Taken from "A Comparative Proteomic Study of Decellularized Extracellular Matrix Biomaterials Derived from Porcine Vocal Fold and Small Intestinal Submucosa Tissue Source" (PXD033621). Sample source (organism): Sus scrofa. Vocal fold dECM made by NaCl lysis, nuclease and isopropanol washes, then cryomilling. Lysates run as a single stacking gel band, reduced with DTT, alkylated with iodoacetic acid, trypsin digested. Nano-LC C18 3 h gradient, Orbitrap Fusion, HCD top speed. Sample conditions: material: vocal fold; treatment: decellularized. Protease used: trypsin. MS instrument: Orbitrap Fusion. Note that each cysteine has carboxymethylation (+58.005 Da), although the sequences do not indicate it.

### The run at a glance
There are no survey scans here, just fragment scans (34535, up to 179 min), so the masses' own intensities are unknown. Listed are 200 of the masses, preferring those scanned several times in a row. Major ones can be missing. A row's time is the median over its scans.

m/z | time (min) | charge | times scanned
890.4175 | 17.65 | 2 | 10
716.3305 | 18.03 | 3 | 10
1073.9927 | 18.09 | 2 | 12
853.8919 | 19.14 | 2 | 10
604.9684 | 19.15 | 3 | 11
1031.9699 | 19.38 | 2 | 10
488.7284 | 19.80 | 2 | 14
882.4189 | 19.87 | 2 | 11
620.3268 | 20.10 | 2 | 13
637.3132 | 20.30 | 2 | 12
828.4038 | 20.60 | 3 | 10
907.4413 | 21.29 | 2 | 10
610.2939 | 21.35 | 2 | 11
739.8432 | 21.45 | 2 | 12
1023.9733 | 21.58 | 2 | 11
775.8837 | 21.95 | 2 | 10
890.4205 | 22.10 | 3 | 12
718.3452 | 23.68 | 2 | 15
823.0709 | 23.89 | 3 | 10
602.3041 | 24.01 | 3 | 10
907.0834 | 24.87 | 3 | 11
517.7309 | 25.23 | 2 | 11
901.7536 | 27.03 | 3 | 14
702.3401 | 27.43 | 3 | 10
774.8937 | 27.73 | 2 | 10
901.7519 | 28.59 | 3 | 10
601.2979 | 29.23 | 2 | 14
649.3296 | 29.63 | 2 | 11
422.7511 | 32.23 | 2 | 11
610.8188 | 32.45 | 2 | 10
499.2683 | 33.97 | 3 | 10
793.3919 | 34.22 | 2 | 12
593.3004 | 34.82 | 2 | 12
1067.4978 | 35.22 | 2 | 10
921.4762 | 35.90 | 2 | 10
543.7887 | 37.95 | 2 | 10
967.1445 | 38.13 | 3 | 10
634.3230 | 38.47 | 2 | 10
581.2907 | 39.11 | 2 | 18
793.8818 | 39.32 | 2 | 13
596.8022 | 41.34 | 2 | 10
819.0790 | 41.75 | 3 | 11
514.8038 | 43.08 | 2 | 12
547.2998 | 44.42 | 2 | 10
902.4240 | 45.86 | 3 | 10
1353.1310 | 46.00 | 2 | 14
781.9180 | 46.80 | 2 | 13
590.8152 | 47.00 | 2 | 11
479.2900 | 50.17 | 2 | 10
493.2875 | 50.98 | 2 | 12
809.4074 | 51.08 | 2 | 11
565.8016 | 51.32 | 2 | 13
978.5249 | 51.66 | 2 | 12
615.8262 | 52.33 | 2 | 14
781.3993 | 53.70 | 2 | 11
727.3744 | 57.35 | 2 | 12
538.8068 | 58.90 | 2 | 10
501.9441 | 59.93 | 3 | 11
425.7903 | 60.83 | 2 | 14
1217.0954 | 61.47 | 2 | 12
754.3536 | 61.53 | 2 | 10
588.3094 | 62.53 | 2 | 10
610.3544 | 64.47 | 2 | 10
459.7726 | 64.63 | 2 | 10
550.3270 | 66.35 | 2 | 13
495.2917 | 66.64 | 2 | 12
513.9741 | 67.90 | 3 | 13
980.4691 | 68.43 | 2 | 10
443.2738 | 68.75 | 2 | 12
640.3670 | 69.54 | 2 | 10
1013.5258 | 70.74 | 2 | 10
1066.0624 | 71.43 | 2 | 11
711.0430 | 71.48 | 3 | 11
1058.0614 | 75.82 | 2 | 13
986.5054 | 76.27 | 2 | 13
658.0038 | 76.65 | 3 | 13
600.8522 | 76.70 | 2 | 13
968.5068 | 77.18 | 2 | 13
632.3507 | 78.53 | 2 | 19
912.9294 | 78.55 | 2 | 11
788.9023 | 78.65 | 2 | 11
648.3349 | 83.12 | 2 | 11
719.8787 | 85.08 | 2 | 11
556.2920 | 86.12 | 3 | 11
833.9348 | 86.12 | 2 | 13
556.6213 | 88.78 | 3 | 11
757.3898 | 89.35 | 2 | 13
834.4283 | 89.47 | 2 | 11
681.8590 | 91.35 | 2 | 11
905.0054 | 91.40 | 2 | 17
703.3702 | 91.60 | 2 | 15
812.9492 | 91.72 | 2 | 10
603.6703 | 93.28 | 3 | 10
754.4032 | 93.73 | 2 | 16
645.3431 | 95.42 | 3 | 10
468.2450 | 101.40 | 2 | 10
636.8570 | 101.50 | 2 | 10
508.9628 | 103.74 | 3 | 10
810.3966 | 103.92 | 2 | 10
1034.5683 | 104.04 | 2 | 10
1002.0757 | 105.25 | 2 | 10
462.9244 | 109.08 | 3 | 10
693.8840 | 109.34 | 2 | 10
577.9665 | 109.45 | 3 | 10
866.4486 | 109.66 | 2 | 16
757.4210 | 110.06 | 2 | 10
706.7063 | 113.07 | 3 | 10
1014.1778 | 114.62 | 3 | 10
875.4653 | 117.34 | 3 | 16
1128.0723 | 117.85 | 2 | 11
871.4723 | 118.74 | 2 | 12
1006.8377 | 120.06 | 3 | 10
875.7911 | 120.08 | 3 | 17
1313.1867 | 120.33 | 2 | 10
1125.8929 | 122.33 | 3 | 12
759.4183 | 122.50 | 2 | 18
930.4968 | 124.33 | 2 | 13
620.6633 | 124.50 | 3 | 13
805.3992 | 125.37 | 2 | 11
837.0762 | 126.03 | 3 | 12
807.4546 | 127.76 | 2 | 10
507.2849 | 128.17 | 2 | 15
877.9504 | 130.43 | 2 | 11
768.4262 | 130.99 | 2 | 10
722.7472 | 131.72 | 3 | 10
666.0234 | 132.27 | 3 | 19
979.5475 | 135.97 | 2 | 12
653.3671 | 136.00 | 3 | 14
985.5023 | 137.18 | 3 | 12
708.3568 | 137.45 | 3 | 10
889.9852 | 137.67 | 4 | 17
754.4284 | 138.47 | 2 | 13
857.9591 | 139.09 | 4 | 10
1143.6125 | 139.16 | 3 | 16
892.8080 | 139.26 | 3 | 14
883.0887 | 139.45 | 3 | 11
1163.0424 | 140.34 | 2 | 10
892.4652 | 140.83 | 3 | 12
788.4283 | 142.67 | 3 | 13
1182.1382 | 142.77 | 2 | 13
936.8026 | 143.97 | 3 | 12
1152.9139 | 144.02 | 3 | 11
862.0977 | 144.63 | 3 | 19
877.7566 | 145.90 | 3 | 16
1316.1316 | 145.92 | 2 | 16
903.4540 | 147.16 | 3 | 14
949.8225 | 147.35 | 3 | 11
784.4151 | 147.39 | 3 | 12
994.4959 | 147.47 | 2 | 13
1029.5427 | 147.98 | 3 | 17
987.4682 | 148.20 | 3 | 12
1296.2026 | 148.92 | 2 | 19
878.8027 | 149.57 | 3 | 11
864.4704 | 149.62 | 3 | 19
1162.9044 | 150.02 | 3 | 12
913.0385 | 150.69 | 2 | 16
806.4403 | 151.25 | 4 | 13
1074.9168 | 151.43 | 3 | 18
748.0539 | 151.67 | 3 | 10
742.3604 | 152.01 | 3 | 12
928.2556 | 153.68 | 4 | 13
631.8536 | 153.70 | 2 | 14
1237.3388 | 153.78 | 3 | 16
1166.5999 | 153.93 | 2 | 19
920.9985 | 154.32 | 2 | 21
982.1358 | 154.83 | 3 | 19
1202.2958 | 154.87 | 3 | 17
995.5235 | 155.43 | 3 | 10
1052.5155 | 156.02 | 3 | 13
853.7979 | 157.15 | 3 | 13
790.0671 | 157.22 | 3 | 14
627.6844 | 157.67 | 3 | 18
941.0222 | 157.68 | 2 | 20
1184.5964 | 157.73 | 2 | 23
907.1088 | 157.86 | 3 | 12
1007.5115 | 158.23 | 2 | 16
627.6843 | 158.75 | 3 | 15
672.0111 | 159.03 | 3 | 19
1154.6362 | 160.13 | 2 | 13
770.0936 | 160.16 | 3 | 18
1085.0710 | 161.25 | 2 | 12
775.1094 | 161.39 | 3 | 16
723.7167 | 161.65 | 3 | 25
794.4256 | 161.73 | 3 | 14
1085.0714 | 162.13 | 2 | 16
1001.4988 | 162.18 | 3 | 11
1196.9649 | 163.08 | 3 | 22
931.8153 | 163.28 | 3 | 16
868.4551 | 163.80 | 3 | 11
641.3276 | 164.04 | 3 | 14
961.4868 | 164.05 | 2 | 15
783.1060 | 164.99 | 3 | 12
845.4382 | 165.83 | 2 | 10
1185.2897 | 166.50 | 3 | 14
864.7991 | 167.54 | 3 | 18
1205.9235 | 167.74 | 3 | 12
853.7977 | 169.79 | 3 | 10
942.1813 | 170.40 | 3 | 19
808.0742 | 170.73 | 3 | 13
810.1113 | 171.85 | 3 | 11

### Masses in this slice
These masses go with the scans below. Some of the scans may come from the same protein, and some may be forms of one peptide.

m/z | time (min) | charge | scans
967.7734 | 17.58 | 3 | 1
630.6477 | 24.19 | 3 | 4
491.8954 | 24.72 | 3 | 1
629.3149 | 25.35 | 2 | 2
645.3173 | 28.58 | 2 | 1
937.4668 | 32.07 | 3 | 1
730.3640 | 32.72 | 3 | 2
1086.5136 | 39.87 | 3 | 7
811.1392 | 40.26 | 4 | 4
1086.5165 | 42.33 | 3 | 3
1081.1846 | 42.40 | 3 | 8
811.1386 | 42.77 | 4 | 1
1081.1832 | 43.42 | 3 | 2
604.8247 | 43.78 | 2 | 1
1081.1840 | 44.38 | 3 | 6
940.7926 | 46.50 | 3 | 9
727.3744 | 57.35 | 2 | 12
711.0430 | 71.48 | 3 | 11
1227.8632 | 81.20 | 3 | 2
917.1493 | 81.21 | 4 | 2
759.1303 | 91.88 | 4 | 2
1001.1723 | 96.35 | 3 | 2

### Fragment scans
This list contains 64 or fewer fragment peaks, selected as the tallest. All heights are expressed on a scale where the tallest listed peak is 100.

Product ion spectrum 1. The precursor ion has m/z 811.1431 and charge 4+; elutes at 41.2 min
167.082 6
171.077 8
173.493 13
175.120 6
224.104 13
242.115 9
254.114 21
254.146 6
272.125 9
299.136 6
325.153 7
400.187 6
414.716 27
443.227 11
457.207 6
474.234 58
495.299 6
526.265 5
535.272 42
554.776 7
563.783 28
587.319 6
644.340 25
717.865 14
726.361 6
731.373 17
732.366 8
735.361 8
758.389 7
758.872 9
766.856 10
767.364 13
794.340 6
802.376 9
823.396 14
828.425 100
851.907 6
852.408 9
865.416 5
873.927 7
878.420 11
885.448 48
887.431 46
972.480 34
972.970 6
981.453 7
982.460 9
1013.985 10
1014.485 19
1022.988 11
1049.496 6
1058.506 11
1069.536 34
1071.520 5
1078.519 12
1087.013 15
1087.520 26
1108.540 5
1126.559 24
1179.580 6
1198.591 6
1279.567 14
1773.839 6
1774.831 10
Proposed sequence: GPSGP[+15.9949]P[+15.9949]GPDGNKGEPGVLGAP[+15.9949]GTAGPSGPSGLP[+15.9949]GER
ID confidence: 0.30
Close rivals: GPSGPP[+15.9949]GP[+15.9949]DGNKGEPGVLGAP[+15.9949]GTAGPSGPSGLP[+15.9949]GER (0.30); GPSGPP[+15.9949]GPDGNKGEP[+15.9949]GVLGAP[+15.9949]GTAGPSGPSGLP[+15.9949]GER (0.05)
Same sequence; the site is what is uncertain.
Source protein: Collagen type I alpha 2 chain (COL1A2, A0A8W4FM91), if the peptide is right
Explained peaks (best match): 171.077 int GP[+15.9949]; 175.120 y1; 224.104 b3-H2O; 242.115 b3; 254.114 int P[+15.9949]GT-H2O; 272.125 int P[+15.9949]GT; 299.136 b4; 400.187 int P[+15.9949]GTAG; 414.716 y8++; 443.227 y9++; 457.207 y4-NH3; 474.234 y4; 495.299 int PGVLGA; 526.265 y11-H2O++; 535.272 y11++; 554.776 y12-H2O++; 563.783 y12++; 587.319 y5; 644.340 y6; 731.373 y7; 766.856 b17++; 767.364 b17++ iso1; 794.340 b9; 823.396 b18++; 828.425 y8; 851.907 b19++; 852.408 b19++ iso1; 878.420 b20-H2O++; 885.448 y9; 887.431 b20++; 972.480 y10; 1013.985 b23-H2O++; 1014.485 b23-NH3++; 1022.988 b23++; 1049.496 b24-H2O++; 1058.506 b24++; 1069.536 y11; 1087.013 b25++; 1087.520 b25++ iso1; 1108.540 y12-H2O; 1126.559 y12; 1179.580 y13-H2O; 1279.567 b14; 1773.839 b20; 1774.831 b20 iso1

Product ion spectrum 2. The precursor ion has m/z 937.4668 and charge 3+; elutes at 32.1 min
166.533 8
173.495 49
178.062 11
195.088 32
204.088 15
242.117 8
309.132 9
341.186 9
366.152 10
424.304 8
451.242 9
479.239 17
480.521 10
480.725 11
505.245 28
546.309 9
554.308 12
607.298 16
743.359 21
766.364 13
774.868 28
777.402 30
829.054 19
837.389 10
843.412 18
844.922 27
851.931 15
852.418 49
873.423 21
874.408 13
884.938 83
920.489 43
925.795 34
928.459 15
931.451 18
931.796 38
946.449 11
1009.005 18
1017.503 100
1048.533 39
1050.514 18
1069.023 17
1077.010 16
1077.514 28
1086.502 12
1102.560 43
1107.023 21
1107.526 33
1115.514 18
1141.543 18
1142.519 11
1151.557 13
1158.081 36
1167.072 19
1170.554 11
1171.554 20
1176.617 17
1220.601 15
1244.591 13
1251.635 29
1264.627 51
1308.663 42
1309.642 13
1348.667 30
Proposed sequence: GHNGLQGLP[+15.9949]GLAGHHGDQGAP[+15.9949]GPVGPAGPR
ID confidence: 0.35
Source protein: Collagen type I alpha 2 chain (COL1A2, A0A8W4FM91), if the peptide is right
Explained peaks: 195.088 b2; 242.117 int GAP[+15.9949]; 309.132 b3; 341.186 int GLP[+15.9949]G; 366.152 b4; 451.242 a5; 479.239 b5; 554.308 y6; 607.298 b6; 743.359 y16++; 777.402 b8; 873.423 b9-NH3; 920.489 y10; 931.796 p-NH3+++; 1017.503 y22++; 1102.560 y24++; 1158.081 y25-NH3++; 1176.617 y13; 1251.635 y27++; 1308.663 y28++; 1309.642 b29-H2O++; 1348.667 y15

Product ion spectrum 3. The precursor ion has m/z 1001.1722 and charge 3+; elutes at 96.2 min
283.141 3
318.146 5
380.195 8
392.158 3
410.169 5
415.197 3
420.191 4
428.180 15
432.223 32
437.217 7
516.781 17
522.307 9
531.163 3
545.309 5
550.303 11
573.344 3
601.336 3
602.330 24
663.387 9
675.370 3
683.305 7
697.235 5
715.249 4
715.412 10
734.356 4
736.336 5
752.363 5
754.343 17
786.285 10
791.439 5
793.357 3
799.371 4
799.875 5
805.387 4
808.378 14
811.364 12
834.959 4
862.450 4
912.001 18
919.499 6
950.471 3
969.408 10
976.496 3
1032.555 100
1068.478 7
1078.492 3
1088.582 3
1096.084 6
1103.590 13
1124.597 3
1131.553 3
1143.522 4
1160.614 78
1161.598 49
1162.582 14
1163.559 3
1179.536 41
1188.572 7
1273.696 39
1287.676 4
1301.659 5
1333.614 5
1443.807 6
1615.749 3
Proposed sequence: GPSGEPGTAGPP[+15.9949]GTPGPQGILGAP[+15.9949]GFLGLP[+15.9949]GSR
ID confidence: 0.70
Source protein: Collagen type I alpha 2 chain (COL1A2, A0A8W4FM91), if the peptide is right
Explained peaks: 283.141 int GPQ; 318.146 int P[+15.9949]GF; 380.195 int PGPQ; 410.169 b5-H2O; 415.197 y4-NH3; 428.180 b5; 432.223 y4; 437.217 int PGPQG; 516.781 y10++; 545.309 y5; 550.303 int PGPQGI; 601.336 int P[+15.9949]GFLGL; 602.330 y6; 683.305 b8; 715.412 y7; 736.336 b9-H2O; 754.343 b9; 793.357 b10-H2O; 811.364 b10; 834.959 y17++; 912.001 y19++; 919.499 y9; 1032.555 y10; 1078.492 b13; 1096.084 y23++; 1103.590 y11; 1124.597 y24++; 1160.614 y12; 1179.536 b14; 1273.696 y13; 1287.676 y28++; 1333.614 b16; 1443.807 y15; 1615.749 b19

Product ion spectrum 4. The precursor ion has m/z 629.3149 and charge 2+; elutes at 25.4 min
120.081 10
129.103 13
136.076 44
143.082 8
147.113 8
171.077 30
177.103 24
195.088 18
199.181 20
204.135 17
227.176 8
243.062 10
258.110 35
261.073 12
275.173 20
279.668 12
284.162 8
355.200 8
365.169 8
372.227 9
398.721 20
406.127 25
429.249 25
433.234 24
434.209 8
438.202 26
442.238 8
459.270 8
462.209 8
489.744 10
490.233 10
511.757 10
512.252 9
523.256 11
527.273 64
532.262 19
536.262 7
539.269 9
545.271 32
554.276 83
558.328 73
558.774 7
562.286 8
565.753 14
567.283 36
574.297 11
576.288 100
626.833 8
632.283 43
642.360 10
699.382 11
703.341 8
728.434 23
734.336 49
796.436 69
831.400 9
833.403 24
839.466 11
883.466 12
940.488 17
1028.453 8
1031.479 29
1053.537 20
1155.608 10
Proposed sequence: GFP[+15.9949]GSPGNVGPAGK
ID confidence: 0.90
Source protein: Collagen type I alpha 2 chain (COL1A2, A0A8W4FM91)
Explained peaks: 120.081 imm(F); 129.103 y1-H2O; 147.113 y1; 177.103 a2; 204.135 y2; 258.110 int P[+15.9949]GS; 275.173 y3; 355.200 y4-NH3; 372.227 y4; 398.721 y9++; 429.249 y5; 433.234 y10-H2O++; 442.238 y10++; 527.273 y12++; 642.360 y7; 699.382 y8; 796.436 y9; 883.466 y10; 940.488 y11; 1053.537 y12

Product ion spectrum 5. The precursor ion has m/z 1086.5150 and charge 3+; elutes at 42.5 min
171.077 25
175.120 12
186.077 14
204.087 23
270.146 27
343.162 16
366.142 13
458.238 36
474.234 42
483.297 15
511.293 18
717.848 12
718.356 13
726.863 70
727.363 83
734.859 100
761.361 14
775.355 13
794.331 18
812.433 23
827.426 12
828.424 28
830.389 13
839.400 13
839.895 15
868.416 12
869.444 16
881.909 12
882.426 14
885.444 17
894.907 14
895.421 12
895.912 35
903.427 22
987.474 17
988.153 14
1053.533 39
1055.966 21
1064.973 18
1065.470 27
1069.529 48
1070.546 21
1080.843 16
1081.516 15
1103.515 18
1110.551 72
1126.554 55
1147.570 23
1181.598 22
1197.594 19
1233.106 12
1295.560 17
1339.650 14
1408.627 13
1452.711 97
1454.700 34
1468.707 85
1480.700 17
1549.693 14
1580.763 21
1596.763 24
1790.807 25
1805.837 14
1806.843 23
Proposed sequence: unknown

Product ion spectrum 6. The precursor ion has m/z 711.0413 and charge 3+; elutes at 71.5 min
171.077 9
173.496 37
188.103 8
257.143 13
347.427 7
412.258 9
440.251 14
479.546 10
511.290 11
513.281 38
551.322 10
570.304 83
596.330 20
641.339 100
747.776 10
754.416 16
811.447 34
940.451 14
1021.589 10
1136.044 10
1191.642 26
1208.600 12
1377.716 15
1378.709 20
Proposed sequence: GLP[+15.9949]GVAGSVGEP[+15.9949]GPLGIAGPP[+15.9949]GAR
ID confidence: 0.35
Source protein: Collagen type I alpha 2 chain (COL1A2, A0A8W4FM91), if the peptide is right
Explained peaks: 171.077 int P[+15.9949]G; 257.143 y5++; 412.258 a5; 440.251 b5; 511.290 b6; 513.281 y5; 551.322 int P[+15.9949]GPLGI; 570.304 y6; 596.330 y13++; 641.339 y7; 754.416 b9; 811.447 y9; 1021.589 y11; 1191.642 y13; 1377.716 b16; 1378.709 b16 iso1

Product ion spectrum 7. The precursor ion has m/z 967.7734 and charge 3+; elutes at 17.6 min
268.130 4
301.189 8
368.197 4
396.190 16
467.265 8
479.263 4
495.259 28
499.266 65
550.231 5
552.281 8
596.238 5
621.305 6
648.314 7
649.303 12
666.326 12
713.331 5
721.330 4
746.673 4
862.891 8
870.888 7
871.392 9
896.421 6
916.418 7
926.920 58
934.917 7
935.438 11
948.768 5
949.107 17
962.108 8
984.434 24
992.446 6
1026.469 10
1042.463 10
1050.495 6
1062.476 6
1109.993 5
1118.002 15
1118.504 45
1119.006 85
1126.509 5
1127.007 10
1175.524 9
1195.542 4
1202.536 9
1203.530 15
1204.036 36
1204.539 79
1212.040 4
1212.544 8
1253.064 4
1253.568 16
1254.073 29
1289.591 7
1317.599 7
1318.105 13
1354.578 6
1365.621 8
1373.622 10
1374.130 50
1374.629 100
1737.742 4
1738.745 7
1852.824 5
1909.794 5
Proposed sequence: GPP[+15.9949]GAVGNP[+15.9949]GVNGAPGEAGRDGNP[+15.9949]GSDGPP[+15.9949]GR
ID confidence: 0.30
Close rivals: GPP[+15.9949]GAVGNPGVNGAP[+15.9949]GEAGRDGNP[+15.9949]GSDGPP[+15.9949]GR (0.05)
Same sequence; the site is what is uncertain.
Source protein: Collagen type I alpha 2 chain (COL1A2, A0A8W4FM91), if the peptide is right
Explained peaks (best match): 268.130 b3; 368.197 a5; 396.190 b5; 467.265 a6; 495.259 b6; 499.266 y5; 552.281 b7; 648.314 b8-H2O; 649.303 b8-NH3; 666.326 b8; 721.330 y15++; 862.891 y18++; 871.392 y9; 916.418 y30+++; 926.920 y20++; 948.768 y31+++; 949.107 y31+++ iso1; 962.108 p-NH3+++; 1042.463 y11; 1109.993 y24-NH3++; 1118.504 y24++; 1119.006 y24++ iso1; 1175.524 y25++; 1195.542 y26-NH3++; 1204.036 y26++; 1204.539 y26++ iso1; 1253.568 y27++; 1254.073 y27++ iso1; 1317.599 y29++; 1318.105 y29++ iso1; 1365.621 y30-NH3++; 1374.130 y30++; 1374.629 y30++ iso1; 1852.824 y20

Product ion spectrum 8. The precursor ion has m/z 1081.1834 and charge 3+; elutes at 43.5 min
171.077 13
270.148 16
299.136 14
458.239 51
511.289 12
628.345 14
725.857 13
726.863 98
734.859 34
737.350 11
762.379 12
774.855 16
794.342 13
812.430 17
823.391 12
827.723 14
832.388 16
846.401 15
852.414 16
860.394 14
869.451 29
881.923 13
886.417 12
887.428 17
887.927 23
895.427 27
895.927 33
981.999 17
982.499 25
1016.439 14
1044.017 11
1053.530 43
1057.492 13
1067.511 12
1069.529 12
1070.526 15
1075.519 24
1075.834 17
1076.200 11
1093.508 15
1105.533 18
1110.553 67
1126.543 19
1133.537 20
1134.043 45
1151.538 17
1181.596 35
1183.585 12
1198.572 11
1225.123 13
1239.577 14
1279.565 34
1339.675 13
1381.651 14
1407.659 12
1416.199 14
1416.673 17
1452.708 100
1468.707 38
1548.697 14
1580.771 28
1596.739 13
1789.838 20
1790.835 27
Proposed sequence: GPSGP[+15.9949]P[+15.9949]GPDGNKGEP[+15.9949]GVLGAP[+15.9949]GTAGPSGPSGLPGER
ID confidence: 0.15
Close rivals: GPSGPP[+15.9949]GP[+15.9949]DGNKGEP[+15.9949]GVLGAP[+15.9949]GTAGPSGPSGLPGER (0.15); GP[+15.9949]SGPP[+15.9949]GPDGNKGEP[+15.9949]GVLGAP[+15.9949]GTAGPSGPSGLPGER (0.10)
Same sequence; the site is what is uncertain.
Source protein: Collagen type I alpha 2 chain (COL1A2, A0A8W4FM91), if the peptide is right
Explained peaks (best match): 171.077 int GP[+15.9949]; 270.148 int P[+15.9949]GV; 299.136 b4; 458.239 y4; 511.289 int P[+15.9949]GVLGA; 628.345 y6; 726.863 y16++; 762.379 y17++; 774.855 b17++; 794.342 b9; 812.430 y8; 852.414 y9-NH3; 869.451 y9; 886.417 b20-H2O++; 895.427 b20++; 895.927 b20++ iso1; 981.999 y22++; 982.499 y22++ iso1; 1053.530 y11; 1057.492 b24-H2O++; 1075.519 p-NH3+++; 1093.508 b12; 1110.553 y12; 1181.596 y13; 1279.565 b14; 1339.675 y15; 1452.708 y16; 1548.697 b17; 1580.771 y18; 1789.838 b20; 1790.835 b20 iso1

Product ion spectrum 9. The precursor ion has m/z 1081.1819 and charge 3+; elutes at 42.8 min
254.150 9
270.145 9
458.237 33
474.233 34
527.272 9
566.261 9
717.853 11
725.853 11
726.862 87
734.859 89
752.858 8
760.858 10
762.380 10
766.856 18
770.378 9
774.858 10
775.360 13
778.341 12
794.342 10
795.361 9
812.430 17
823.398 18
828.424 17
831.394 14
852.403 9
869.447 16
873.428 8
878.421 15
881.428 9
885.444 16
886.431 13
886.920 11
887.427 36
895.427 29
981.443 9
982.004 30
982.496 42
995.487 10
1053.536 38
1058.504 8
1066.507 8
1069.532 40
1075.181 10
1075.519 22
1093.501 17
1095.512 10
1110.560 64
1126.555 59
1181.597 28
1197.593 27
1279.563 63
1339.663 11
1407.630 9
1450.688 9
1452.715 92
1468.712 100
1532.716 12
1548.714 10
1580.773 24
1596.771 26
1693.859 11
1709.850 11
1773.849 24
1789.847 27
Proposed sequence: no peptide assigned

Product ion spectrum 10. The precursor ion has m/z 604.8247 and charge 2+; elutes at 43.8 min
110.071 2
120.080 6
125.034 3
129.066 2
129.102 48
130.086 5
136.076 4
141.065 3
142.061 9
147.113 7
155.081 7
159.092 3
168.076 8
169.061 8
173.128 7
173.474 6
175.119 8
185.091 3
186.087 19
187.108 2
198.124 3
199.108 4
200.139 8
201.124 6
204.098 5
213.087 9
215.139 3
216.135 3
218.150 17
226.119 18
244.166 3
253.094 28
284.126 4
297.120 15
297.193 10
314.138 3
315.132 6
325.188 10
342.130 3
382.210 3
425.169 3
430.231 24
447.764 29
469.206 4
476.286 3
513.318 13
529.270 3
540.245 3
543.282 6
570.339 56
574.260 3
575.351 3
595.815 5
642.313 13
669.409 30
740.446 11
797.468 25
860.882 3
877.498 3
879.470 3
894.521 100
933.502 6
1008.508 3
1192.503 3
Proposed sequence: [+27.9949]-TGQPGAVGPAGIR
ID confidence: 0.80
Close rivals: T[+27.9949]GQPGAVGPAGIR (0.05)
Same sequence; the site is what is uncertain.
Source protein: Collagen type I alpha 2 chain (COL1A2, A0A8W4FM91)
Explained peaks (best match): 129.066 int GA; 155.081 int PG; 169.061 b2-H2O; 175.119 y1; 186.087 int GQ; 198.124 int QP-CO; 226.119 int QP; 297.120 b3-H2O; 315.132 b3; 325.188 int PGAV; 382.210 int PGAVG; 447.764 y10++; 469.206 b5; 513.318 y5; 540.245 b6; 570.339 y6; 669.409 y7; 740.446 y8; 797.468 y9; 877.498 y10-NH3; 894.521 y10

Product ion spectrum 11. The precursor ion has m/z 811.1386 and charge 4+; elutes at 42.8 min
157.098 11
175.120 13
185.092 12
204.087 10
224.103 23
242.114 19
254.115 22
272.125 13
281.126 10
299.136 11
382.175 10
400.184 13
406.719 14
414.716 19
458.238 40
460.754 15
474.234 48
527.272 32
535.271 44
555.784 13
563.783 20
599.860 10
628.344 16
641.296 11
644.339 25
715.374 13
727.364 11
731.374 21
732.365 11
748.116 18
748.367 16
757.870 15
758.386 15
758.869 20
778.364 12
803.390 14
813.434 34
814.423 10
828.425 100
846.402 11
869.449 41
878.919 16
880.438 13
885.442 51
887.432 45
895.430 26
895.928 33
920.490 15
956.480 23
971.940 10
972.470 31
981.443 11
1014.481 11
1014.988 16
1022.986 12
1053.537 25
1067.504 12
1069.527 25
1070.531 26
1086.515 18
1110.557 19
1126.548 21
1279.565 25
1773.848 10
Proposed sequence: GPSGP[+15.9949]P[+15.9949]GPDGNKGEPGVLGAP[+15.9949]GTAGPSGPSGLP[+15.9949]GER
ID confidence: 0.10
Close rivals: GPSGPP[+15.9949]GP[+15.9949]DGNKGEPGVLGAP[+15.9949]GTAGPSGPSGLP[+15.9949]GER (0.10); GPSGPP[+15.9949]GPDGNKGEP[+15.9949]GVLGAP[+15.9949]GTAGPSGPSGLP[+15.9949]GER (0.10)
Same sequence; the site is what is uncertain.
Source protein: Collagen type I alpha 2 chain (COL1A2, A0A8W4FM91), if the peptide is right
Explained peaks (best match): 157.098 int GV; 175.120 y1; 185.092 int PS; 224.103 b3-H2O; 242.114 b3; 254.115 int P[+15.9949]GT-H2O; 272.125 int P[+15.9949]GT; 281.126 b4-H2O; 299.136 b4; 400.184 int P[+15.9949]GTAG; 414.716 y8++; 474.234 y4; 535.271 y11++; 563.783 y12++; 644.339 y6; 731.374 y7; 828.425 y8; 878.919 b20-NH3++; 885.442 y9; 887.432 b20++; 972.470 y10; 1014.481 b23-NH3++; 1014.988 b23-NH3++ iso1; 1022.986 b23++; 1069.527 y11; 1070.531 y11 iso1; 1126.548 y12; 1279.565 b14; 1773.848 b20

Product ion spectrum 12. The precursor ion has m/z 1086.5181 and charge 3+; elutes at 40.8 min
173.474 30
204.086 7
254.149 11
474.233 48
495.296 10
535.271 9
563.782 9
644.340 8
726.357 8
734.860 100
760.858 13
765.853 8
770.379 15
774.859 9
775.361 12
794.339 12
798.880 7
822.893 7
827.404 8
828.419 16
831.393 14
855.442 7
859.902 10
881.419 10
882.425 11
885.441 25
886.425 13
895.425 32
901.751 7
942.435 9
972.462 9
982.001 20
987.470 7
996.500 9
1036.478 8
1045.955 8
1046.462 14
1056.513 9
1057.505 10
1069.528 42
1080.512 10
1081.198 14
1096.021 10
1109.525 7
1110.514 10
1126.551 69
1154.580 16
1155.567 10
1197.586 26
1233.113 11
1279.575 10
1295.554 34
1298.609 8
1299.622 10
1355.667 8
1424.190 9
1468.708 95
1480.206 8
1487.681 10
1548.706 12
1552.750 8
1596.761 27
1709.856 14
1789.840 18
Proposed sequence: no peptide assigned

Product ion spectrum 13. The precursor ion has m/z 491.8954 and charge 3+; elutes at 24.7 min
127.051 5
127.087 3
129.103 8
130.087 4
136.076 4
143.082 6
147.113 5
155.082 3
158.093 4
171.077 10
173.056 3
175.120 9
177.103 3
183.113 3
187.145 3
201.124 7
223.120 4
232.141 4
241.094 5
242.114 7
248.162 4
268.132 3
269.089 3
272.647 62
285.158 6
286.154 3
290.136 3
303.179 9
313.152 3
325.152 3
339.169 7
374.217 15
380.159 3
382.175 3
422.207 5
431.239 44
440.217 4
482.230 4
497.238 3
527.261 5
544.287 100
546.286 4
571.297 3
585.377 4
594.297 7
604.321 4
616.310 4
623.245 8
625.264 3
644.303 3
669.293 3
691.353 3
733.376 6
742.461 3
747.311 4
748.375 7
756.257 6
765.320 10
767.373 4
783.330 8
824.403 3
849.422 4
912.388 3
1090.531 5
Proposed sequence: GDGGPP[+15.9949]GATGFP[+15.9949]GAAGR
ID confidence: 0.70
Source protein: Collagen type I alpha 2 chain (COL1A2, A0A8W4FM91), if the peptide is right
Explained peaks: 127.087 int GP-CO; 143.082 int AA; 155.082 int GP; 158.093 y1-NH3; 171.077 int P[+15.9949]G; 173.056 b2; 175.120 y1; 232.141 y2; 242.114 int P[+15.9949]GA; 268.132 int GPP[+15.9949]; 269.089 b4-H2O; 272.647 y6++; 286.154 y3-NH3; 303.179 y3; 313.152 int P[+15.9949]GAA; 325.152 int GGPP[+15.9949]; 339.169 int PP[+15.9949]GA; 374.217 y4; 431.239 y5; 440.217 int PP[+15.9949]GAT; 497.238 int PP[+15.9949]GATG; 527.261 y6-NH3; 544.287 y6; 594.297 y13++; 625.264 b8; 691.353 y7; 748.375 y8; 765.320 b10-H2O; 783.330 b10; 849.422 y9; 912.388 b11-H2O; 1090.531 y12

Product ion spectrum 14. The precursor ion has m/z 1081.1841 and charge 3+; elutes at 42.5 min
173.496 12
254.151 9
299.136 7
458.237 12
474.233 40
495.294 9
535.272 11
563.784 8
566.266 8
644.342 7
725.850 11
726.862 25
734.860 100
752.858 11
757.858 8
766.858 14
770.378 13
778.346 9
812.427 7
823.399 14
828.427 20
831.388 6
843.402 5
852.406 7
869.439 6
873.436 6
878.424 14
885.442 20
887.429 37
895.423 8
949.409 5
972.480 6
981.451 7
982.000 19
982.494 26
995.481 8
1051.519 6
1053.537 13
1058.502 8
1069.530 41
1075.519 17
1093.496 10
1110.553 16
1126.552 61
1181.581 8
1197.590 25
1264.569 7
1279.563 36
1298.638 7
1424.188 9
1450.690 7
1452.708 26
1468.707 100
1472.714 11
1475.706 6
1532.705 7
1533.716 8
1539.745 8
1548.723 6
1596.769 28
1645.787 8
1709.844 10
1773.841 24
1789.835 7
Proposed sequence: GPSGPP[+15.9949]GP[+15.9949]DGNKGEPGVLGAP[+15.9949]GTAGPSGPSGLP[+15.9949]GER
ID confidence: 0.25
Close rivals: GPSGP[+15.9949]P[+15.9949]GPDGNKGEPGVLGAP[+15.9949]GTAGPSGPSGLP[+15.9949]GER (0.05)
Same sequence; the site is what is uncertain.
Source protein: Collagen type I alpha 2 chain (COL1A2, A0A8W4FM91), if the peptide is right
Explained peaks (best match): 254.151 int PGV; 299.136 b4; 474.233 y4; 495.294 int PGVLGA; 535.272 y11++; 563.784 y12++; 566.266 b7; 644.342 y6; 725.850 y16-H2O++; 734.860 y16++; 757.858 b17-H2O++; 766.858 b17++; 770.378 y17++; 823.399 b18++; 828.427 y8; 843.402 b19-NH3++; 878.424 b20-H2O++; 885.442 y9; 887.429 b20++; 972.480 y10; 982.000 y22++; 982.494 y22++ iso1; 1051.519 y11-H2O; 1058.502 b24++; 1069.530 y11; 1075.519 p-NH3+++; 1093.496 b12; 1126.552 y12; 1197.590 y13; 1279.563 b14; 1298.638 y14; 1450.690 y16-H2O; 1468.707 y16; 1532.705 b17; 1533.716 b17 iso1; 1539.745 y17; 1596.769 y18; 1645.787 b18; 1709.844 y19; 1773.841 b20

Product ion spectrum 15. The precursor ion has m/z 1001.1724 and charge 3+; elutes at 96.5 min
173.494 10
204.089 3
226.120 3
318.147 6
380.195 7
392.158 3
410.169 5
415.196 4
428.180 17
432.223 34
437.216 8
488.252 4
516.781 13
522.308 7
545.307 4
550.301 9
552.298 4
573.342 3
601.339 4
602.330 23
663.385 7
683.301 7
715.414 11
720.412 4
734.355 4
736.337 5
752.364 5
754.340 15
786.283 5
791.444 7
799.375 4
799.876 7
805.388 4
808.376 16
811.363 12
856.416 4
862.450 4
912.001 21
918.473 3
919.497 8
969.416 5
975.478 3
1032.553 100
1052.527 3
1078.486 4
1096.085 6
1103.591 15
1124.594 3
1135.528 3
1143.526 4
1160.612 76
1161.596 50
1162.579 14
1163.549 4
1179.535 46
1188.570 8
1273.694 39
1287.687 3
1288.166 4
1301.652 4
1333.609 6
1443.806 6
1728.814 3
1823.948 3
Proposed sequence: GPSGEPGTAGPP[+15.9949]GTPGPQGILGAP[+15.9949]GFLGLP[+15.9949]GSR
ID confidence: 0.70
Source protein: Collagen type I alpha 2 chain (COL1A2, A0A8W4FM91), if the peptide is right
Explained peaks: 226.120 int PQ; 318.147 int P[+15.9949]GF; 380.195 int PGPQ; 410.169 b5-H2O; 415.196 y4-NH3; 428.180 b5; 432.223 y4; 437.216 int PGPQG; 488.252 int P[+15.9949]GFLG; 516.781 y10++; 545.307 y5; 550.301 int PGPQGI; 552.298 y11++; 601.339 int P[+15.9949]GFLGL; 602.330 y6; 683.301 b8; 715.414 y7; 736.337 b9-H2O; 754.340 b9; 811.363 b10; 912.001 y19++; 919.497 y9; 1032.553 y10; 1078.486 b13; 1096.085 y23++; 1103.591 y11; 1124.594 y24++; 1160.612 y12; 1179.535 b14; 1273.694 y13; 1287.687 y28++; 1333.609 b16; 1443.806 y15; 1728.814 b20

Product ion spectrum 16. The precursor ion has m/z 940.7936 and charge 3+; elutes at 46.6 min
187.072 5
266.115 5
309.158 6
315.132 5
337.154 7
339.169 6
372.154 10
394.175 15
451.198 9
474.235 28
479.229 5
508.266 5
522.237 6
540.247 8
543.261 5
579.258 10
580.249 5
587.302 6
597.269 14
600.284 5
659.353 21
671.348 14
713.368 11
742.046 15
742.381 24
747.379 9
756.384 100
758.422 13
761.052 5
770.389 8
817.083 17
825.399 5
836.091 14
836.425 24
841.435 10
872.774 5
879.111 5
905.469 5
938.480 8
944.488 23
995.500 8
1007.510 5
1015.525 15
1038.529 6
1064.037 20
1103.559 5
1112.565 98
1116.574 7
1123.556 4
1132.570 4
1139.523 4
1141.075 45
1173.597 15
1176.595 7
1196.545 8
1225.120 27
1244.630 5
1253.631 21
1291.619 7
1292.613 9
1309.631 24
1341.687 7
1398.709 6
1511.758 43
Proposed sequence: GEQGPAGPP[+15.9949]GFQGLP[+15.9949]GPAGTAGEVGKP[+15.9949]GER
ID confidence: 0.75
Source protein: Collagen type I alpha 2 chain (COL1A2, A0A8W4FM91), if the peptide is right
Explained peaks: 187.072 b2; 315.132 b3; 339.169 int AGPP[+15.9949]; 372.154 b4; 451.198 b5-H2O; 474.235 y4; 508.266 y10++; 522.237 b6-H2O; 540.247 b6; 543.261 int PP[+15.9949]GFQ; 579.258 b7-H2O; 587.302 y12++; 597.269 b7; 600.284 int PP[+15.9949]GFQG; 659.353 y6; 671.348 y14++; 747.379 y16-H2O++; 756.384 y16++; 758.422 y7; 836.091 y27+++; 836.425 y27+++ iso1; 841.435 y18++; 905.469 y19++; 944.488 y9; 1007.510 y21++; 1015.525 y10; 1064.037 y22++; 1103.559 y23-H2O++; 1112.565 y23++; 1116.574 y11; 1132.570 y24-NH3++; 1139.523 b12; 1141.075 y24++; 1173.597 y12; 1176.595 y25++; 1196.545 b13; 1225.120 y26++; 1244.630 y13; 1253.631 y27++; 1291.619 b14-H2O; 1292.613 b14-NH3; 1309.631 b14; 1341.687 y14; 1398.709 y15; 1511.758 y16

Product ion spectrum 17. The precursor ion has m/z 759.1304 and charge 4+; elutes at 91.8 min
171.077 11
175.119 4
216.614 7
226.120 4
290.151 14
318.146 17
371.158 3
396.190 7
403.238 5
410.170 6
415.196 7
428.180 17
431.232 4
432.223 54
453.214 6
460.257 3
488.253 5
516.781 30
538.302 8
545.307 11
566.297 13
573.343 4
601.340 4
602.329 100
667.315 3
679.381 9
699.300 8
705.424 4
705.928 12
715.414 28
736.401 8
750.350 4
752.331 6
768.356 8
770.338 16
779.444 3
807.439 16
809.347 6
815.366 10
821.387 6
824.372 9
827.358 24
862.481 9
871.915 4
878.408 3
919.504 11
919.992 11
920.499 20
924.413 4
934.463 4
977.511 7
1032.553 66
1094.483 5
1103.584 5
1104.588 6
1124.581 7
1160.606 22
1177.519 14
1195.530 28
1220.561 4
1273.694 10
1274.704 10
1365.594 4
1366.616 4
Proposed sequence: GPSGEP[+15.9949]GTAGPP[+15.9949]GTP[+15.9949]GPQGILGAP[+15.9949]GFLGLP[+15.9949]GSR
ID confidence: 0.70
Source protein: Collagen type I alpha 2 chain (COL1A2, A0A8W4FM91), if the peptide is right
Explained peaks: 171.077 int P[+15.9949]G; 175.119 y1; 216.614 y4++; 226.120 int PQ; 318.146 int P[+15.9949]GF; 371.158 int PSGE; 396.190 int P[+15.9949]GPQ; 410.170 b5-H2O; 415.196 y4-NH3; 428.180 b5; 431.232 int P[+15.9949]GFL; 432.223 y4; 453.214 int P[+15.9949]GPQG; 460.257 y9++; 488.253 int P[+15.9949]GFLG; 516.781 y10++; 545.307 y5; 566.297 int P[+15.9949]GPQGI; 601.340 int P[+15.9949]GFLGL; 602.329 y6; 699.300 b8; 715.414 y7; 752.331 b9-H2O; 770.338 b9; 809.347 b10-H2O; 827.358 b10; 862.481 y8; 919.504 y9; 919.992 y19++; 920.499 y19++ iso1; 924.413 b11; 1032.553 y10; 1094.483 b13; 1103.584 y11; 1104.588 y11 iso1; 1160.606 y12; 1177.519 b14-H2O; 1195.530 b14; 1273.694 y13; 1274.704 y13 iso1; 1365.594 b16

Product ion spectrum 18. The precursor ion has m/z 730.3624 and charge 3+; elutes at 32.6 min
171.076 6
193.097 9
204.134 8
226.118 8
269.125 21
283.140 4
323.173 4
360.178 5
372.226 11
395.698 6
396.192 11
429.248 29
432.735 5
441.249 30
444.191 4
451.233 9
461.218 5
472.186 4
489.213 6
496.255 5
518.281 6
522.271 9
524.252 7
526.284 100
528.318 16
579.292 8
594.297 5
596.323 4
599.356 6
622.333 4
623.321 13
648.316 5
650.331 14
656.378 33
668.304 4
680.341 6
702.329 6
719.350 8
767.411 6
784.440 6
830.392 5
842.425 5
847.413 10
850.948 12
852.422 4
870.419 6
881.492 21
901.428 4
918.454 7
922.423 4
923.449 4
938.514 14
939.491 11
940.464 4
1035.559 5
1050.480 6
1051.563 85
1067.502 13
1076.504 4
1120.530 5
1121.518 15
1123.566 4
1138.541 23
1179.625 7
Proposed sequence: GYPGNPGPAGAAGAP[+15.9949]GPQGAVGPAGK
ID confidence: 0.90
Source protein: Collagen type I alpha 2 chain (COL1A2, A0A8W4FM91)
Explained peaks: 171.076 int P[+15.9949]G; 193.097 a2; 204.134 y2; 226.118 int PQ; 269.125 int PGN; 283.140 int GPQ; 323.173 int PGPA; 372.226 y4; 396.192 int P[+15.9949]GPQ; 429.248 y5; 432.735 y10-NH3++; 441.249 y10++; 451.233 int PGPAGA; 461.218 a5; 472.186 b5-NH3; 489.213 b5; 524.252 int P[+15.9949]GPQGA; 526.284 y12++; 528.318 y6; 599.356 y7; 656.378 y8; 767.411 y9-NH3; 784.440 y9; 842.425 y21-NH3++; 850.948 y21++; 881.492 y10; 922.423 b11-NH3; 938.514 y11; 1050.480 b13-NH3; 1051.563 y12; 1067.502 b13; 1120.530 b14-H2O; 1121.518 b14-NH3; 1138.541 b14; 1179.625 y14

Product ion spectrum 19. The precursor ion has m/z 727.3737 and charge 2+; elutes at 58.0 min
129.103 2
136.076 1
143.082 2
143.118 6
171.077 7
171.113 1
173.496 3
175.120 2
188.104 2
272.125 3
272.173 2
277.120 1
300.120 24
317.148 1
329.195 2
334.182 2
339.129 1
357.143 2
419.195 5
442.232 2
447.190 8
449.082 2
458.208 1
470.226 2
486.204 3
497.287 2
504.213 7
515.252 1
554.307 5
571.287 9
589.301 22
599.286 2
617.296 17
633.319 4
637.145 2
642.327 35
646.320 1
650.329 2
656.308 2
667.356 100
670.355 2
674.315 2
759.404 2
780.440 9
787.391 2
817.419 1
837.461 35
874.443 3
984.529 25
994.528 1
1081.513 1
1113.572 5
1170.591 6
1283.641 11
Proposed sequence: GIP[+15.9949]GEFGLP[+15.9949]GPAGPR
ID confidence: 0.90
Source protein: Collagen type I alpha 2 chain (COL1A2, A0A8W4FM91)
Explained peaks: 143.082 int P[+15.9949]G-CO; 143.118 a2; 171.077 int P[+15.9949]G; 171.113 b2; 175.120 y1; 272.173 y2; 277.120 int EF; 300.120 int P[+15.9949]GE; 329.195 y3; 334.182 y7++; 442.232 a5; 447.190 int P[+15.9949]GEF; 470.226 b5; 497.287 y5; 504.213 int P[+15.9949]GEFG; 554.307 y6; 589.301 a6; 599.286 b6-H2O; 617.296 b6; 633.319 y13-H2O++; 642.327 y13++; 646.320 a7; 650.329 y7-NH3; 656.308 b7-H2O; 667.356 y7; 674.315 b7; 780.440 y8; 837.461 y9; 984.529 y10; 1113.572 y11; 1170.591 y12; 1283.641 y13

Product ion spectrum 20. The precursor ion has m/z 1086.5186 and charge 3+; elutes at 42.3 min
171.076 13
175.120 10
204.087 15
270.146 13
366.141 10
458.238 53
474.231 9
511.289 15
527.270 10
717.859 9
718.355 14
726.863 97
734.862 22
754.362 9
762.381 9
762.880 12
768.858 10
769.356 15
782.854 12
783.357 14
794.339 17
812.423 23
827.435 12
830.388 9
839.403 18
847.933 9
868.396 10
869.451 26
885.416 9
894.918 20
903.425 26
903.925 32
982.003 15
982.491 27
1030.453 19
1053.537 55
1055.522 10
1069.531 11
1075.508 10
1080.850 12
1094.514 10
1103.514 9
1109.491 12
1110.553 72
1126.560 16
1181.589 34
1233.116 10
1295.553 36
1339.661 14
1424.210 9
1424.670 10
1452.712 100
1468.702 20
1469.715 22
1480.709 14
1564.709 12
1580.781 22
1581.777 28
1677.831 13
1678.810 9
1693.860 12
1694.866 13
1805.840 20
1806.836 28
Proposed sequence: GP[+15.9949]SGP[+15.9949]P[+15.9949]GPDGNKGEP[+15.9949]GVLGAP[+15.9949]GTAGPSGPSGLPGER
ID confidence: 0.15
Close rivals: GP[+15.9949]SGPP[+15.9949]GP[+15.9949]DGNKGEP[+15.9949]GVLGAP[+15.9949]GTAGPSGPSGLPGER (0.15)
Same sequence; the site is what is uncertain.
Source protein: Collagen type I alpha 2 chain (COL1A2, A0A8W4FM91), if the peptide is right
Explained peaks (best match): 171.076 b2; 175.120 y1; 270.146 int P[+15.9949]GV; 458.238 y4; 511.289 int P[+15.9949]GVLGA; 527.270 y11++; 717.859 y16-H2O++; 718.355 y16-NH3++; 726.863 y16++; 762.381 y17++; 762.880 y17++ iso1; 782.854 b17++; 783.357 b17++ iso1; 812.423 y8; 830.388 b18-H2O++; 839.403 b18++; 869.451 y9; 894.918 b20-NH3++; 903.425 b20++; 903.925 b20++ iso1; 982.003 y22++; 1053.537 y11; 1080.850 p-NH3+++; 1109.491 b12; 1110.553 y12; 1181.589 y13; 1295.553 b14; 1339.661 y15; 1452.712 y16; 1468.702 b34-H2O++; 1564.709 b17; 1580.781 y18; 1581.777 y18 iso1; 1693.860 y19; 1694.866 y19 iso1; 1805.840 b20; 1806.836 b20 iso1

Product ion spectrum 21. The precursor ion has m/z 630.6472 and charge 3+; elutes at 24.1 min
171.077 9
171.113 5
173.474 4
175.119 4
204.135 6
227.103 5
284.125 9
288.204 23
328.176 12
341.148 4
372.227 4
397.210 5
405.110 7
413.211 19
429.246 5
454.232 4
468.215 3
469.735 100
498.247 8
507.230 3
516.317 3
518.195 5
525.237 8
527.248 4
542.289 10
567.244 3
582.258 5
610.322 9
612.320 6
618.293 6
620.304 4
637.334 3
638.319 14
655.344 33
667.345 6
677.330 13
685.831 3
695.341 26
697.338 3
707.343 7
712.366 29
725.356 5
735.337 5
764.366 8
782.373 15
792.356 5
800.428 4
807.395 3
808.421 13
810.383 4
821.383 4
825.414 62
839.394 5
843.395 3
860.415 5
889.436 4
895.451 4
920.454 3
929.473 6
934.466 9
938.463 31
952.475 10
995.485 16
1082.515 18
Proposed sequence: IGP[+15.9949]P[+15.9949]GPSGISGP[+15.9949]P[+15.9949]GP[+15.9949]P[+15.9949]GPAGK
ID confidence: 0.85
Source protein: Collagen type I alpha 2 chain (COL1A2, A0A8W4FM91)
Explained peaks: 171.077 int GP[+15.9949]; 171.113 b2; 204.135 y2; 227.103 int P[+15.9949]P[+15.9949]; 284.125 int GP[+15.9949]P[+15.9949]; 328.176 y7++; 341.148 int GP[+15.9949]P[+15.9949]G; 372.227 y4; 397.210 b4; 413.211 y9++; 429.246 y5; 454.232 b5; 468.215 int P[+15.9949]P[+15.9949]GPS; 469.735 y10++; 498.247 y11++; 567.244 int P[+15.9949]P[+15.9949]GP[+15.9949]P[+15.9949]G; 610.322 a7; 620.304 b7-H2O; 638.319 b7; 655.344 y7; 667.345 a8; 677.330 b8-H2O; 695.341 b8; 712.366 y8; 808.421 b9; 825.414 y9; 860.415 y19++; 895.451 b10; 934.466 b11-H2O; 938.463 y10; 952.475 b11; 995.485 y11; 1082.515 y12

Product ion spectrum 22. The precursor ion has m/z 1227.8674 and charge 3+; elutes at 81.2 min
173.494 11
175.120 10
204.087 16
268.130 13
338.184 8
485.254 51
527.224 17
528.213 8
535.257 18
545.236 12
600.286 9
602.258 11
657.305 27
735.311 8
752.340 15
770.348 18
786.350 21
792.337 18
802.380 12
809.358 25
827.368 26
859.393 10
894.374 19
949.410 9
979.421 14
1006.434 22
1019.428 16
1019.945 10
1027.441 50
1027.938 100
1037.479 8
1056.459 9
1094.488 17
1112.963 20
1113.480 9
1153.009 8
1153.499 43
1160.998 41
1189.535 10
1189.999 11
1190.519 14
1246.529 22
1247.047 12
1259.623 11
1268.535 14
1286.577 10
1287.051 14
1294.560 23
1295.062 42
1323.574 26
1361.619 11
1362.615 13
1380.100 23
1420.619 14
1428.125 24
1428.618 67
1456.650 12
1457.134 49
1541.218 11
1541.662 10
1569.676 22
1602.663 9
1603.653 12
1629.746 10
Proposed sequence: GSQGSQGPAGPP[+15.9949]GPP[+15.9949]GPP[+15.9949]GP[+15.9949]PGPSGGGYDFGYEGDFYR
ID confidence: 0.30
Close rivals: GSQGSQGPAGPP[+15.9949]GPP[+15.9949]GP[+15.9949]PGPP[+15.9949]GPSGGGYDFGYEGDFYR (0.30)
Same sequence; the site is what is uncertain.
Source protein: Collagen type I alpha 2 chain (COL1A2, A0A8W4FM91), if the peptide is right
Explained peaks (best match): 175.120 y1; 268.130 int GPP[+15.9949]; 338.184 y2; 485.254 y3; 527.224 b6-H2O; 528.213 b6-NH3; 535.257 int PP[+15.9949]GPP[+15.9949]G; 545.236 b6; 600.286 y4; 602.258 b7; 657.305 y5; 752.340 b9-H2O; 770.348 b9; 786.350 y6; 809.358 b10-H2O; 827.368 b10; 949.410 y7; 1006.434 y8; 1027.441 y19++; 1027.938 y19++ iso1; 1037.479 b12; 1094.488 b13; 1153.499 y9; 1160.998 y22++; 1268.535 y10; 1286.577 b15-H2O; 1294.560 y25++; 1295.062 y25++ iso1; 1361.619 b16; 1362.615 b16 iso1; 1428.125 y28++; 1428.618 y28++ iso1; 1456.650 y29++; 1602.663 y14; 1603.653 y14 iso1

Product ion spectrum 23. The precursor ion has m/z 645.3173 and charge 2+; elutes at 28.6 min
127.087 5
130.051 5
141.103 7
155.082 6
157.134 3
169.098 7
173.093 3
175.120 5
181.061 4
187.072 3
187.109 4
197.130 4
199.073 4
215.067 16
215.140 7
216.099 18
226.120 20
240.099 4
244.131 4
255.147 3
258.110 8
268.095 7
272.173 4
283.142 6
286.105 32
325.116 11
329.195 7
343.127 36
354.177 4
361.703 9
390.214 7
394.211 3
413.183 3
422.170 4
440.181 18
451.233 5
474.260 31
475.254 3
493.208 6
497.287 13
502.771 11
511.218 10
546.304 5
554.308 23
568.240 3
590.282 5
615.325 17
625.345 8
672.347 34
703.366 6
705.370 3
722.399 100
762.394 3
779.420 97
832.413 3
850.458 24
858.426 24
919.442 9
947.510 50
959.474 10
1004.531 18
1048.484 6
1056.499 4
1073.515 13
Proposed sequence: [+27.9949]-GEAGPAGPAGPAGPR
ID confidence: 0.85
Source protein: Collagen type I alpha 2 chain (COL1A2, A0A8W4FM91)
Explained peaks: 127.087 int GP-CO; 141.103 int PA-CO; 155.082 int GP; 169.098 int PA; 175.120 y1; 187.072 a2; 215.067 b2; 226.120 int AGP; 255.147 y2-NH3; 258.110 a3; 268.095 b3-H2O; 272.173 y2; 283.142 int GPAG; 286.105 b3; 325.116 b4-H2O; 329.195 y3; 343.127 b4; 361.703 y8++; 390.214 y9++; 394.211 int PAGPA; 422.170 b5-H2O; 440.181 b5; 451.233 int PAGPAG; 474.260 y11++; 493.208 b6-H2O; 497.287 y5; 502.771 y12++; 511.218 b6; 554.308 y6; 568.240 b7; 625.345 y7; 705.370 y8-NH3; 722.399 y8; 762.394 y9-NH3; 779.420 y9; 850.458 y10; 947.510 y11; 1004.531 y12

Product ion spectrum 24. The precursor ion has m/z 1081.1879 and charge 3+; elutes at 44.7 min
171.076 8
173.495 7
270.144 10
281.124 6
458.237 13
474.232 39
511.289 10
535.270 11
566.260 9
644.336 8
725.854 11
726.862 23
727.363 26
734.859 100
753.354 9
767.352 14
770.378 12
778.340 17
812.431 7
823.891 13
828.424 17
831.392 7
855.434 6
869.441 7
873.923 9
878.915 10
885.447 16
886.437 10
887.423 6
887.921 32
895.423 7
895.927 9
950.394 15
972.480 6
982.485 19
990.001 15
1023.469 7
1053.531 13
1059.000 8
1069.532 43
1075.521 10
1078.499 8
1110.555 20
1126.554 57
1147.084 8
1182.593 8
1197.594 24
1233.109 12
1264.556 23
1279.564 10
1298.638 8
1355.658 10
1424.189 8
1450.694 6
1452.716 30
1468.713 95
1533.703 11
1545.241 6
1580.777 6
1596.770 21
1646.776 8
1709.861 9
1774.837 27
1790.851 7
Proposed sequence: GPSGPP[+15.9949]GPDGNKGEP[+15.9949]GVLGAP[+15.9949]GTAGPSGPSGLP[+15.9949]GER
ID confidence: 0.35
Source protein: Collagen type I alpha 2 chain (COL1A2, A0A8W4FM91), if the peptide is right
Explained peaks: 171.076 int P[+15.9949]G; 270.144 int P[+15.9949]GV; 281.124 b4-H2O; 474.232 y4; 511.289 int P[+15.9949]GVLGA; 535.270 y11++; 566.260 b7; 644.336 y6; 725.854 y16-H2O++; 734.859 y16++; 770.378 y17++; 778.340 b9; 828.424 y8; 855.434 y19++; 878.915 b20-NH3++; 885.447 y9; 887.423 b20++; 972.480 y10; 990.001 y22++; 1069.532 y11; 1075.521 p-NH3+++; 1078.499 b25-NH3++; 1126.554 y12; 1147.084 y25++; 1197.594 y13; 1298.638 y14; 1355.658 y15; 1450.694 y16-H2O; 1468.713 y16; 1596.770 y18; 1709.861 y19

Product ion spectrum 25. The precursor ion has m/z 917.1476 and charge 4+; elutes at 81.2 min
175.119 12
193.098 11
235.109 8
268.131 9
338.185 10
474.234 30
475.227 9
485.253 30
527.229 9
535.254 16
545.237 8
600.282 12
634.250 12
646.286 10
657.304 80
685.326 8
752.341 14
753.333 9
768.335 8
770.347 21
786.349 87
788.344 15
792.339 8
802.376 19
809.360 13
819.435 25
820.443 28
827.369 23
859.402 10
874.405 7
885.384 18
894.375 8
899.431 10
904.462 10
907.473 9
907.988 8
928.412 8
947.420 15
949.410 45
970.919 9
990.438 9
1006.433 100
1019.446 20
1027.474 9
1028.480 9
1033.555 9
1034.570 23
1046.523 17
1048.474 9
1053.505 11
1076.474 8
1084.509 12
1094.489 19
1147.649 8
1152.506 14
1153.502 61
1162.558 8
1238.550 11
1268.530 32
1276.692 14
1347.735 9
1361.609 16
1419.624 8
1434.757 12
Proposed sequence: GSQGSQGPAGPP[+15.9949]GPP[+15.9949]GPP[+15.9949]GPPGPSGGGYDFGYEGDFYR
ID confidence: 0.30
Source protein: Collagen type I alpha 2 chain (COL1A2, A0A8W4FM91), if the peptide is right
Explained peaks: 175.119 y1; 268.131 int GPP[+15.9949]; 338.185 y2; 485.253 y3; 527.229 b6-H2O; 535.254 int PP[+15.9949]GPP[+15.9949]G; 545.237 b6; 600.282 y4; 657.304 y5; 752.341 b9-H2O; 768.335 y6-H2O; 770.347 b9; 786.349 y6; 809.360 b10-H2O; 827.369 b10; 949.410 y7; 970.919 y18++; 1006.433 y8; 1019.446 y19++; 1076.474 b13-H2O; 1094.489 b13; 1153.502 y9; 1268.530 y10; 1361.609 b16

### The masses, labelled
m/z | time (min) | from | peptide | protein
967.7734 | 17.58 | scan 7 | GPP[+15.9949]GAVGNP[+15.9949]GVNGAPGEAGRDGNP[+15.9949]GSDGPP[+15.9949]GR (only a guess) | COL1A2, if the peptide is right
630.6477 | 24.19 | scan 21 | IGP[+15.9949]P[+15.9949]GPSGISGP[+15.9949]P[+15.9949]GP[+15.9949]P[+15.9949]GPAGK | COL1A2
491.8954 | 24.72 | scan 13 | GDGGPP[+15.9949]GATGFP[+15.9949]GAAGR (uncertain) | COL1A2, if the peptide is right
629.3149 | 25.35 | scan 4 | GFP[+15.9949]GSPGNVGPAGK | COL1A2
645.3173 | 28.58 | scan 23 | [+27.9949]-GEAGPAGPAGPAGPR | COL1A2
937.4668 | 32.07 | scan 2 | GHNGLQGLP[+15.9949]GLAGHHGDQGAP[+15.9949]GPVGPAGPR (only a guess) | COL1A2, if the peptide is right
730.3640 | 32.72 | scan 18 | GYPGNPGPAGAAGAP[+15.9949]GPQGAVGPAGK | COL1A2
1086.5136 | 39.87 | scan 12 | unassigned | -
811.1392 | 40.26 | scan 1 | GPSGP[+15.9949]P[+15.9949]GPDGNKGEPGVLGAP[+15.9949]GTAGPSGPSGLP[+15.9949]GER (only a guess) | COL1A2, if the peptide is right
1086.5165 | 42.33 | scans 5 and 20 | GP[+15.9949]SGP[+15.9949]P[+15.9949]GPDGNKGEP[+15.9949]GVLGAP[+15.9949]GTAGPSGPSGLPGER (only a guess) | COL1A2, if the peptide is right
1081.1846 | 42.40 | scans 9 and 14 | GPSGPP[+15.9949]GP[+15.9949]DGNKGEPGVLGAP[+15.9949]GTAGPSGPSGLP[+15.9949]GER (only a guess) | COL1A2, if the peptide is right
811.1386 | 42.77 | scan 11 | GPSGP[+15.9949]P[+15.9949]GPDGNKGEPGVLGAP[+15.9949]GTAGPSGPSGLP[+15.9949]GER (only a guess) | COL1A2, if the peptide is right
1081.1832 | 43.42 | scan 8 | GPSGP[+15.9949]P[+15.9949]GPDGNKGEP[+15.9949]GVLGAP[+15.9949]GTAGPSGPSGLPGER (only a guess) | COL1A2, if the peptide is right
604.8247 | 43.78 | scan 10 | [+27.9949]-TGQPGAVGPAGIR (site uncertain) | COL1A2
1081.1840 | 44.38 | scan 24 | GPSGPP[+15.9949]GPDGNKGEP[+15.9949]GVLGAP[+15.9949]GTAGPSGPSGLP[+15.9949]GER (only a guess) | COL1A2, if the peptide is right
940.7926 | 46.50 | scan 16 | GEQGPAGPP[+15.9949]GFQGLP[+15.9949]GPAGTAGEVGKP[+15.9949]GER (uncertain) | COL1A2, if the peptide is right
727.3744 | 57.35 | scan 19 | GIP[+15.9949]GEFGLP[+15.9949]GPAGPR | COL1A2
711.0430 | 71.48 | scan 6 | GLP[+15.9949]GVAGSVGEP[+15.9949]GPLGIAGPP[+15.9949]GAR (only a guess) | COL1A2, if the peptide is right
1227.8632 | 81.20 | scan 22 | GSQGSQGPAGPP[+15.9949]GPP[+15.9949]GPP[+15.9949]GP[+15.9949]PGPSGGGYDFGYEGDFYR (only a guess) | COL1A2, if the peptide is right
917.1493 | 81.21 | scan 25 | GSQGSQGPAGPP[+15.9949]GPP[+15.9949]GPP[+15.9949]GPPGPSGGGYDFGYEGDFYR (only a guess) | COL1A2, if the peptide is right
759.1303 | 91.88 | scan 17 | GPSGEP[+15.9949]GTAGPP[+15.9949]GTP[+15.9949]GPQGILGAP[+15.9949]GFLGLP[+15.9949]GSR (uncertain) | COL1A2, if the peptide is right
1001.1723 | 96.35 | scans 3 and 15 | GPSGEPGTAGPP[+15.9949]GTPGPQGILGAP[+15.9949]GFLGLP[+15.9949]GSR (uncertain) | COL1A2, if the peptide is right

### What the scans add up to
- Scans 4, 10, 18, 19, 21 and 23: 6 peptides of Collagen type I alpha 2 chain (COL1A2, A0A8W4FM91). These scans cover residues 453-466, 576-590, 696-710, 797-817, 951-976 and 1070-1082 of its 1367 residues. Scans 1, 2, 3, 6, 7, 8, 11, 13, 14, 15, 16, 17, 20, 22, 24 and 25 may belong here too.